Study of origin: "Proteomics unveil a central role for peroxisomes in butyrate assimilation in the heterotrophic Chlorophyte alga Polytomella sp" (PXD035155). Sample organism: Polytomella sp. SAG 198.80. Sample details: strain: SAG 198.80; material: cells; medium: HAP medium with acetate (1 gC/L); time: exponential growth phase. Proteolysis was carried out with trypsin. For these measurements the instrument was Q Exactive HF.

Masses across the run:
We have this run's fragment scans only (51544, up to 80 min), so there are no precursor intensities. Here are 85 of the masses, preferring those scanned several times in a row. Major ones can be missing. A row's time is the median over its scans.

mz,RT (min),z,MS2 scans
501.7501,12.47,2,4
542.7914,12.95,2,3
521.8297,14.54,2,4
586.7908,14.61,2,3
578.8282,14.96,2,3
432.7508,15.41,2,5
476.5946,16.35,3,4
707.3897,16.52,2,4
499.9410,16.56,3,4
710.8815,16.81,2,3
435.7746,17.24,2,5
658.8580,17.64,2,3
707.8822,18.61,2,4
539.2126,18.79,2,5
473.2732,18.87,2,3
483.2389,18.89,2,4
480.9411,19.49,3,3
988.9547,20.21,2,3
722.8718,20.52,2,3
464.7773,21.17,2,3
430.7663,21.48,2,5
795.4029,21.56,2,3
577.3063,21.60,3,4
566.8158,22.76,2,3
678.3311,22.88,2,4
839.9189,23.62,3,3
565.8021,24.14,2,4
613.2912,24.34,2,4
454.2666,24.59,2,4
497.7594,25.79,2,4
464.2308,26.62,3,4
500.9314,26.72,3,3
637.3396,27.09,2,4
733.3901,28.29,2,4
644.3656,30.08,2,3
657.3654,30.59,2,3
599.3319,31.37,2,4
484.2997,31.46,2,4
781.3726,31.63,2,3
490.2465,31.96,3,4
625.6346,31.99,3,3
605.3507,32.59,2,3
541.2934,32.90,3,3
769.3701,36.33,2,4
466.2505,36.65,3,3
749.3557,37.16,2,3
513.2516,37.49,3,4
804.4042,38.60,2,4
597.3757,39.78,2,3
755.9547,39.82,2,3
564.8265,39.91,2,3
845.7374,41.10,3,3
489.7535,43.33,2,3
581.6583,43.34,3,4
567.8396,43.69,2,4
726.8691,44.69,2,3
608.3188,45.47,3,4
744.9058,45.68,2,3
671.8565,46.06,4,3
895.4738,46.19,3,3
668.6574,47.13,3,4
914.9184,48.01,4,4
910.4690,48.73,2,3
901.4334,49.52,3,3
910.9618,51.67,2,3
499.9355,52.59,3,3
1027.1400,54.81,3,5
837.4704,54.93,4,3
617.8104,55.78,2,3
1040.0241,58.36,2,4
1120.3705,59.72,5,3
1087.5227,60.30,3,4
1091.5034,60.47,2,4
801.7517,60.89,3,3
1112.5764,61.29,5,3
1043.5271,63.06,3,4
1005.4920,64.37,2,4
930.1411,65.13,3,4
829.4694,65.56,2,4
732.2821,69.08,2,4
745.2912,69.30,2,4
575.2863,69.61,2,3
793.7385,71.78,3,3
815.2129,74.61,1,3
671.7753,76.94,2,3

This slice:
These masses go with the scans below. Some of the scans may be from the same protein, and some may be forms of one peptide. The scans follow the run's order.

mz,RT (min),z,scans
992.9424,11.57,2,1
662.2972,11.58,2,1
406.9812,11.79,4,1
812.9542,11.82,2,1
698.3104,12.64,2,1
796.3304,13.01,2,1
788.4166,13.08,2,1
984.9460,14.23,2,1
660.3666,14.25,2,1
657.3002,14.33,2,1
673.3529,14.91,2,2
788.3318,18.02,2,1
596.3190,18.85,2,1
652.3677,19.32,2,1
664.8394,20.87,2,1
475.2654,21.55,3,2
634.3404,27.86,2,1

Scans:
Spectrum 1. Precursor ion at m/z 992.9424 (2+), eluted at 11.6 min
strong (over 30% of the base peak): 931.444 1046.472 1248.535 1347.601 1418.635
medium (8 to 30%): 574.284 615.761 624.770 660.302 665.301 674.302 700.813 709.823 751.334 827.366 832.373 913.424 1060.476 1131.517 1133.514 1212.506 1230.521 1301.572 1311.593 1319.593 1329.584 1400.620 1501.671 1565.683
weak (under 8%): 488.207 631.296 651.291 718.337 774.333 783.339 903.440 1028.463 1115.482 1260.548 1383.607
Peak annotations:
574.284: b6
615.761: b13-H2O^2
624.770: b13^2
631.296: b7
665.301: b14-H2O^2
674.302: b14^2
700.813: b15-H2O^2
709.823: b15^2
718.337: b8
774.333: b16-H2O^2
783.339: b16^2
832.373: b9
913.424: b10-H2O
931.444: b10
1028.463: b11-H2O
1046.472: b11
1115.482: b12-H2O
1133.514: b12
1230.521: b13-H2O
1248.535: b13
1329.584: b14-H2O
1347.601: b14
1400.620: b15-H2O
1418.635: b15
1501.671: b16-CH4SO
1565.683: b16
Peptide call: SAEKGTGSNVDSDVAM[Oxidation]STVN
Conf.: 0.99
Alternatives: n/a

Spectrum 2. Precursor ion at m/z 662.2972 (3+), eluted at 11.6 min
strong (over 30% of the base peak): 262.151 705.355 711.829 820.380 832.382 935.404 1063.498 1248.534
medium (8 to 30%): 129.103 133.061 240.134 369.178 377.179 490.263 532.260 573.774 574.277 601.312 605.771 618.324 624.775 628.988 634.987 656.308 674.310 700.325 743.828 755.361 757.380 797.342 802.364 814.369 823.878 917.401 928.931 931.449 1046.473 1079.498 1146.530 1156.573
Same neutral mass as scan 1, in a different charge state and at about the same time. The peaks in common include that scan's b6, b9, b10, b11, b13, b13^2 and b14^2.
Peak annotations:
133.061: y1
574.277: b6
624.775: b13^2
674.310: b14^2
700.325: b8-H2O
814.369: b9-H2O
832.382: b9
931.449: b10
1046.473: b11
1248.534: b13
Peptide call: SAEKGTGSNVDSDVAM[Oxidation]STVN
Conf.: 0.90
Alternatives: n/a

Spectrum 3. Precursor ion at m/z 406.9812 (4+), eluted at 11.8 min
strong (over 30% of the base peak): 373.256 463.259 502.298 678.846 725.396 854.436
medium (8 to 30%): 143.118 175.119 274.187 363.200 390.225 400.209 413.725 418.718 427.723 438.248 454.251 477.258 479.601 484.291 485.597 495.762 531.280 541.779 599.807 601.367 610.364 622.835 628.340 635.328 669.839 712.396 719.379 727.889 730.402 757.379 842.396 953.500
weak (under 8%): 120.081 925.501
Peak annotations:
143.118: a2
175.119: y1
274.187: y2
373.256: y3
484.291: y4-H2O
502.298: y4
601.367: y5
610.364: int PIRKD
622.835: y10^2
712.396: y6-H2O
725.396: int PIRKDD
730.402: y6
Peptide call: AVPIRKDDEVEVVR
Conf.: 0.99
Alternatives: n/a

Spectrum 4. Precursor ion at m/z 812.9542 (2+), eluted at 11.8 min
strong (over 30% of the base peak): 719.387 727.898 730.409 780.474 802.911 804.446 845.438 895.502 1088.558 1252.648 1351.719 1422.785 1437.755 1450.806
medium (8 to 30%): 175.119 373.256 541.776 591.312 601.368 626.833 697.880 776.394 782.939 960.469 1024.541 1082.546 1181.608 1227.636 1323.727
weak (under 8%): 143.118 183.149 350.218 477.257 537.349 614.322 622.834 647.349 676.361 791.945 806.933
Same neutral mass as scan 3, in a different charge state and at about the same time. Shared peaks include that scan's y1, y3, y5, y6 and y10^2.
Peak annotations:
143.118: a2
175.119: y1
373.256: y3
537.349: b5
601.368: y5
614.322: y10-NH3^2
622.834: y10^2
626.833: b11^2
676.361: b12^2
719.387: y12-NH3^2
727.898: y12^2
730.409: y6
780.474: b7
804.446: p-NH3^2
845.438: y7
895.502: b8
960.469: y8
1024.541: b9
1088.558: y9
1227.636: y10-NH3
1252.648: b11
1323.727: a12
1351.719: b12
1437.755: y12-NH3
1450.806: b13
Peptide call: AVPIRKDDEVEVVR
Conf.: 0.99
Alternatives: n/a

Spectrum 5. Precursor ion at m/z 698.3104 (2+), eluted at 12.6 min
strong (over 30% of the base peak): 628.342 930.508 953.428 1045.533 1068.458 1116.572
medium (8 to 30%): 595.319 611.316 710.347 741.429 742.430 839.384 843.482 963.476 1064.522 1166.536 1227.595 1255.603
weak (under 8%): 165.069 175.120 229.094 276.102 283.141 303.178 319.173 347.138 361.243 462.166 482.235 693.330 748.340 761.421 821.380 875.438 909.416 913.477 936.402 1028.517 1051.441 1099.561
Peak annotations:
175.120: y1
229.094: b3
319.173: y3
482.235: y4
595.319: y5
693.330: y6-NH3
710.347: y6
821.380: y7-H2O
839.384: y7
936.402: y8-NH3
953.428: y8
1051.441: y9-NH3
1068.458: y9
Peptide call: GGNVDNEDLYSGR
Conf.: 0.99
Alternatives: n/a

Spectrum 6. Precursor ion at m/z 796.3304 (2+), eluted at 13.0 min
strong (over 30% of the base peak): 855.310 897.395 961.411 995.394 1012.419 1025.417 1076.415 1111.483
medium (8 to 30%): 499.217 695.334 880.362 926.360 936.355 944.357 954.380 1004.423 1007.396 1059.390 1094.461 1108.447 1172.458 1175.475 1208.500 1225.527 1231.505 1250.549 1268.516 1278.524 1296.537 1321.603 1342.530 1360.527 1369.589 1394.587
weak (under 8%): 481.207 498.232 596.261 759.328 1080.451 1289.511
Relative to scan 1, the neutral mass is about 393.22 Da lighter. Shifted by that mass: that scan's b13 to 855.310 (b9 here), b14 to 954.380 (b10 here), b15 to 1025.417 (b11 here), b16 to 1172.458 (b12 here).
Peak annotations:
498.232: b6-H2O
499.217: b6-NH3
855.310: b9
936.355: b10-H2O
954.380: b10
1007.396: b11-H2O
1012.419: y10-CH4SO
1025.417: b11
1059.390: y10-NH3
1076.415: y10
1108.447: b12-CH4SO
1111.483: y11-CH4SO
1172.458: b12
1175.475: y11
1225.527: y12-CH4SO
1289.511: y12
1296.537: b14-CH4SO
1342.530: b14-H2O
1360.527: b14
1369.589: y14-CH4SO
Peptide call: GTGSNVDSDVAM[Oxidation]STVN plus a sodium ion in place of a proton (+21.982 Da), site not determined
Conf.: 0.90
Alternatives: n/a

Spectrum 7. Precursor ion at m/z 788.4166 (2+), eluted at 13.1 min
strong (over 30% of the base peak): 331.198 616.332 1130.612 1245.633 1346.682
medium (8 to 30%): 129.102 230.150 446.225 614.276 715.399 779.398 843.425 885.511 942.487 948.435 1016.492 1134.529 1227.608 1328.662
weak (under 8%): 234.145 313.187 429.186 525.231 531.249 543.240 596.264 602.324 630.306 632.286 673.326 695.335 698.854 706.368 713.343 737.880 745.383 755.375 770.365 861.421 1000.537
Peak annotations:
129.102: y1-H2O
230.150: b2
234.145: y2
313.187: b3-H2O
331.198: b3
446.225: b4
616.332: y6
715.399: y7
843.425: b9-H2O
885.511: y9
942.487: b10-H2O
1130.612: b12
1245.633: b13
1328.662: y14-H2O
1346.682: y14
Peptide call: TKTN[Deamidated]GSTVAVGIDPSK
Conf.: 0.75
Alternatives: something unlisted, probability 0.25

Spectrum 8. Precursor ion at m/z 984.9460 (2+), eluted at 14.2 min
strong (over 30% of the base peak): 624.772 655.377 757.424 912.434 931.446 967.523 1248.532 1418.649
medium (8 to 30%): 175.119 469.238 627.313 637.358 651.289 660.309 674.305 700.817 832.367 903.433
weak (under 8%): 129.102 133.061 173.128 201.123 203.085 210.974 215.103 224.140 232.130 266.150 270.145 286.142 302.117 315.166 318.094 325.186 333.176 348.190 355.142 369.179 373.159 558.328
Against scan 2, this peptide measures about 15.99 Da lighter. Shared peaks include scan 2's b10, b13, b13^2, b14^2 and y1.
Peak annotations:
133.061: y1
173.128: int TV-CO
201.123: int TV
203.085: int AM
215.103: y2-NH3
232.130: y2
286.142: int DVA
315.166: y3-H2O
318.094: int DSD
333.176: y3
624.772: b13^2
674.305: b14^2
700.817: b15-H2O^2
931.446: b10
1248.532: b13
1418.649: b15
Peptide call: SAEKGTGSNVDSDVAMSTVN
Conf.: 0.90
Alternatives: n/a

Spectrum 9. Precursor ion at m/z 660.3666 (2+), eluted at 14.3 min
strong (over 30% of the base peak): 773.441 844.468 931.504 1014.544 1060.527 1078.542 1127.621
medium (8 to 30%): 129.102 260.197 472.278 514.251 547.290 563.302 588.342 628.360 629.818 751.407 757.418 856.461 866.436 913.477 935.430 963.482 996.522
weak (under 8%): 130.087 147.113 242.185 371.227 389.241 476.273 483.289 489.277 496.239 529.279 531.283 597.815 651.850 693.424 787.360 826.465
Peak annotations:
129.102: y1-H2O
130.087: y1-NH3
147.113: y1
242.185: b2
260.197: y2
371.227: y3-H2O
389.241: y3
476.273: y4
483.289: b5-CH4SO
514.251: int PLSSE
529.279: b5-H2O
547.290: b5
563.302: y5
651.850: p-NH3^2
757.418: b7
773.441: y7
826.465: b8-H2O
844.468: b8
913.477: b9-H2O
931.504: b9
1014.544: y10-CH4SO
1060.527: b10
1078.542: y10
Peptide call: KLM[Oxidation]SAPLSSELK
Conf.: 0.99
Alternatives: n/a

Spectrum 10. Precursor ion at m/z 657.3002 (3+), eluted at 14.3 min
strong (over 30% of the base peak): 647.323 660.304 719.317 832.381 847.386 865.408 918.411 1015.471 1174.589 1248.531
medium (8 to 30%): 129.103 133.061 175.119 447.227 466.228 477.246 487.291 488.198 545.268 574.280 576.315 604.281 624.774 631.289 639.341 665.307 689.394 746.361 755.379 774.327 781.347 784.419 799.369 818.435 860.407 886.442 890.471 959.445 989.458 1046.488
Peak annotations:
133.061: y1
466.228: b10^2
574.280: b6
604.281: y6-H2O
624.774: b13^2
665.307: b14-H2O^2
832.381: b9
1046.488: b11
1248.531: b13
Peptide call: SAEKGTGSNVDSDVAMSTVN at M+1
Conf.: 0.90
Alternatives: n/a

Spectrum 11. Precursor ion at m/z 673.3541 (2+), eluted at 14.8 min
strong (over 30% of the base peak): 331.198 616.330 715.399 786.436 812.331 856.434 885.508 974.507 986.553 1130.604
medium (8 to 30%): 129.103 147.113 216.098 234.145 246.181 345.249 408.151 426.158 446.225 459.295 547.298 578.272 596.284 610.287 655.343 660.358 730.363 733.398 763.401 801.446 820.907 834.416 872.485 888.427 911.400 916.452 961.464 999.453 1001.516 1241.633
Peak annotations:
129.103: y1-H2O
147.113: y1
216.098: b2
234.145: y2
331.198: y3
446.225: y4
616.330: y6
715.399: y7
786.436: y8
885.508: y9
986.553: y10
1130.604: y12
Peptide call: TNGSTVAVGIDPSK
Conf.: 0.99
Alternatives: n/a

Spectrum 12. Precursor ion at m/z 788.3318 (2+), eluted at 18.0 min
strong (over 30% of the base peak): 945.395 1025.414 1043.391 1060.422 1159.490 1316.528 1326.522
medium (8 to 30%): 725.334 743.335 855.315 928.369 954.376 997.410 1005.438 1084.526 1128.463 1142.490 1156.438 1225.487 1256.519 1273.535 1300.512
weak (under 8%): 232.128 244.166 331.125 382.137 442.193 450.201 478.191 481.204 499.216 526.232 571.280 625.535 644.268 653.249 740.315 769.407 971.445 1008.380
Compared with scan 6, this peptide measures about 16.00 Da lighter. Shared peaks include that scan's b9, b10 and b11. Shifted by that mass: scan 6's y10 to 1060.422, y11 to 1159.490, y12 to 1273.535.
Peak annotations:
232.128: y2
499.216: b6-NH3
653.249: b7
855.315: b9
954.376: b10
1008.380: b11-NH3
1025.414: b11
1043.391: y10-NH3
1060.422: y10
1159.490: y11
1273.535: y12
1326.522: b14-H2O
Peptide call: GTGSNVDSDVAMSTVN with a sodium ion in place of a proton (+21.982 Da) (unlocalised)
Conf.: 0.90
Alternatives: n/a

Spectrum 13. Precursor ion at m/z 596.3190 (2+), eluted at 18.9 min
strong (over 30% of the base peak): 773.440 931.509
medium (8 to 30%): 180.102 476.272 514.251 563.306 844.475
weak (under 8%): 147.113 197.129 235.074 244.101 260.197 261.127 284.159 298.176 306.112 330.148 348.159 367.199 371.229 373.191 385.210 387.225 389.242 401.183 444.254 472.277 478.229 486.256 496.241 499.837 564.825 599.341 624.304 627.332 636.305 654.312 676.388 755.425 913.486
Relative to scan 9, this peptide measures about 128.10 Da lighter. Recurring here: scan 9's y1, y2, y3, y4, y5 and y7.
Peak annotations:
147.113: y1
197.129: b2-CH4SO
235.074: int M[Oxidation]S
260.197: y2
261.127: b2
284.159: b3-CH4SO
298.176: int PLS
306.112: int M[Oxidation]SA
330.148: b3-H2O
348.159: b3
371.229: y3-H2O
385.210: int PLSS
387.225: y7^2
389.242: y3
401.183: b4-H2O
476.272: y4
514.251: int PLSSE
563.306: y5
627.332: int PLSSEL
676.388: y6
755.425: y7-H2O
773.440: y7
844.475: y8
931.509: y9
Peptide call: LM[Oxidation]SAPLSSELK
Conf.: 0.99
Alternatives: n/a

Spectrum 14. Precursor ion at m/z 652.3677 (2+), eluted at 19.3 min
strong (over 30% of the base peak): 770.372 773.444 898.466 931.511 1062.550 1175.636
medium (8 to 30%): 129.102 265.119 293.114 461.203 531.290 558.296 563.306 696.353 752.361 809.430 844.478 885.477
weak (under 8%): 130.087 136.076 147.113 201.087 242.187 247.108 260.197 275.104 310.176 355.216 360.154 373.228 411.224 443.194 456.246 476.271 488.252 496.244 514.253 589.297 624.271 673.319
Against scan 9, the neutral mass is about 16.00 Da lighter. The peaks in common include scan 9's b2, y1, y2, y4, y5 and y7. Shifted by that mass: scan 9's y10 to 1062.550.
Peak annotations:
129.102: y1-H2O
130.087: y1-NH3
147.113: y1
242.187: b2
260.197: y2
355.216: b3-H2O
373.228: b3
476.271: y4
514.253: int PLSSE
563.306: y5
773.444: y7
844.478: y8
898.466: b9-NH3
931.511: y9
1062.550: y10
1175.636: y11
Peptide call: KLMSAPLSSELK
Conf.: 0.99
Alternatives: n/a

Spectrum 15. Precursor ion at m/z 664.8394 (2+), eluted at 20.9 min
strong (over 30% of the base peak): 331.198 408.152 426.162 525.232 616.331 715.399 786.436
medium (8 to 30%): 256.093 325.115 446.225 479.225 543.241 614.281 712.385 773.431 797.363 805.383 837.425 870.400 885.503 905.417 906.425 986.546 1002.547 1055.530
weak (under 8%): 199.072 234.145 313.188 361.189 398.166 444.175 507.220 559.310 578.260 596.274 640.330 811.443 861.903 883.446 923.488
Against scan 11, this peptide measures about 17.03 Da lighter. Recurring here: scan 11's y2, y3, y4, y6, y7, y8, y9 and y10. Shifted by that mass: scan 11's b2 to 199.072.
Peak annotations:
199.072: b2
234.145: y2
256.093: b3
313.188: y3-H2O
325.115: b4-H2O
331.198: y3
426.162: b5-H2O
444.175: b5
446.225: y4
525.232: b6-H2O
543.241: b6
559.310: y5
596.274: b7-H2O
614.281: b7
616.331: y6
715.399: y7
786.436: y8
883.446: b10
885.503: y9
986.546: y10
Peptide call: TN[Ammonia-loss]GSTVAVGIDPSK
Conf.: 0.70
Alternatives: something unlisted, probability 0.30

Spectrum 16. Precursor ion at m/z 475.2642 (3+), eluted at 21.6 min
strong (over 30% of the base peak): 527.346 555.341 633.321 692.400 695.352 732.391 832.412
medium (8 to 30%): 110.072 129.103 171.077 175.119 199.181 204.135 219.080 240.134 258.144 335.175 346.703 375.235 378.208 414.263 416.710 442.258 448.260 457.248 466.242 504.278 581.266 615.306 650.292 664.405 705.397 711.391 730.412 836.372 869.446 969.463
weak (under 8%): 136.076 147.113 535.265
Peak annotations:
110.072: immonium H
175.119: y1
346.703: b5^2
375.235: y3
414.263: a3
442.258: b3
504.278: y4
527.346: a4
555.341: b4
615.306: y5-H2O
633.321: y5
664.405: a5
692.400: b5
732.391: y6
869.446: y7
Peptide call: RWVIHVEEISR
Conf.: 0.99
Alternatives: n/a

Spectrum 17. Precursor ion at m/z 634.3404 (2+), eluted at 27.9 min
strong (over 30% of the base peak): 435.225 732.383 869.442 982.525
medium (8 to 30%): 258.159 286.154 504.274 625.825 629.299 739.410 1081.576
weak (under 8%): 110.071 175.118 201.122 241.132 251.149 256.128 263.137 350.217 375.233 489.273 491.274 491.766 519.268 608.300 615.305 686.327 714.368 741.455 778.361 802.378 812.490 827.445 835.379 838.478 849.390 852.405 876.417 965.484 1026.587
Against scan 16, this peptide measures about 156.10 Da lighter. Recurring here: that scan's y1, y3, y4, y6 and y7. Shifted by that mass: scan 16's b3 to 286.154 (b2 here).
Peak annotations:
110.071: immonium H
175.118: y1
201.122: int IS
251.149: int IH
258.159: a2
286.154: b2
350.217: int VIH
375.233: y3
435.225: y7^2
491.766: y8^2
504.274: y4
615.305: y5-H2O
625.825: p-NH3^2
714.368: y6-H2O
732.383: y6
869.442: y7
982.525: y8
Peptide call: WVIHVEEISR
Conf.: 0.99
Alternatives: n/a

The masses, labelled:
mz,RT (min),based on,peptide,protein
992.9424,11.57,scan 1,SAEKGTGSNVDSDVAM[Oxidation]STVN,KOW domain-containing protein (A0A7S0UUH6)
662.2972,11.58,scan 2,SAEKGTGSNVDSDVAM[Oxidation]STVN,KOW domain-containing protein (A0A7S0UUH6)
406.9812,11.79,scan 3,AVPIRKDDEVEVVR,KOW domain-containing protein (A0A7S0UUH6)
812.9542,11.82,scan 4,AVPIRKDDEVEVVR,KOW domain-containing protein (A0A7S0UUH6)
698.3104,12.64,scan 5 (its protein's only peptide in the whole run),GGNVDNEDLYSGR,Uncharacterized protein (A0A7S0YFB7) (rests on one peptide)
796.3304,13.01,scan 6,"GTGSNVDSDVAM[Oxidation]STVN, carrying a sodium ion in place of a proton (+21.982 Da) at an undetermined site",KOW domain-containing protein (A0A7S0UUH6)
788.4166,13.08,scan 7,TKTN[Deamidated]GSTVAVGIDPSK (uncertain),"KOW domain-containing protein (A0A7S0UUH6), if the peptide is right"
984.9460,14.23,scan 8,SAEKGTGSNVDSDVAMSTVN,KOW domain-containing protein (A0A7S0UUH6)
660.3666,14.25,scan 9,KLM[Oxidation]SAPLSSELK,KOW domain-containing protein (A0A7S0UUH6)
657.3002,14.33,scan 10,SAEKGTGSNVDSDVAMSTVN at M+1,KOW domain-containing protein (A0A7S0UUH6)
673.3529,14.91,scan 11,TNGSTVAVGIDPSK,KOW domain-containing protein (A0A7S0UUH6)
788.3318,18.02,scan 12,GTGSNVDSDVAMSTVN + a sodium ion in place of a proton (+21.982 Da) (site open),KOW domain-containing protein (A0A7S0UUH6)
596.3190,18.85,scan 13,LM[Oxidation]SAPLSSELK,KOW domain-containing protein (A0A7S0UUH6)
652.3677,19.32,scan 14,KLMSAPLSSELK,KOW domain-containing protein (A0A7S0UUH6)
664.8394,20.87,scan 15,TN[Ammonia-loss]GSTVAVGIDPSK (uncertain),"KOW domain-containing protein (A0A7S0UUH6), if the peptide is right"
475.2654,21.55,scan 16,RWVIHVEEISR,KOW domain-containing protein (A0A7S0UUH6)
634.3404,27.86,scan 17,WVIHVEEISR,KOW domain-containing protein (A0A7S0UUH6)

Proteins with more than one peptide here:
- Scans 1, 2, 3, 4, 6, 8, 9, 10, 11, 12, 13, 14, 16 and 17: 8 peptides of KOW domain-containing protein (PPAR00522_LOCUS8717, A0A7S0UUH6, Polytomella parva). These scans cover residues 28-39, 46-59, 76-86, 89-102 and 126-145 of its 145 residues. Scans 7 and 15 may belong here too.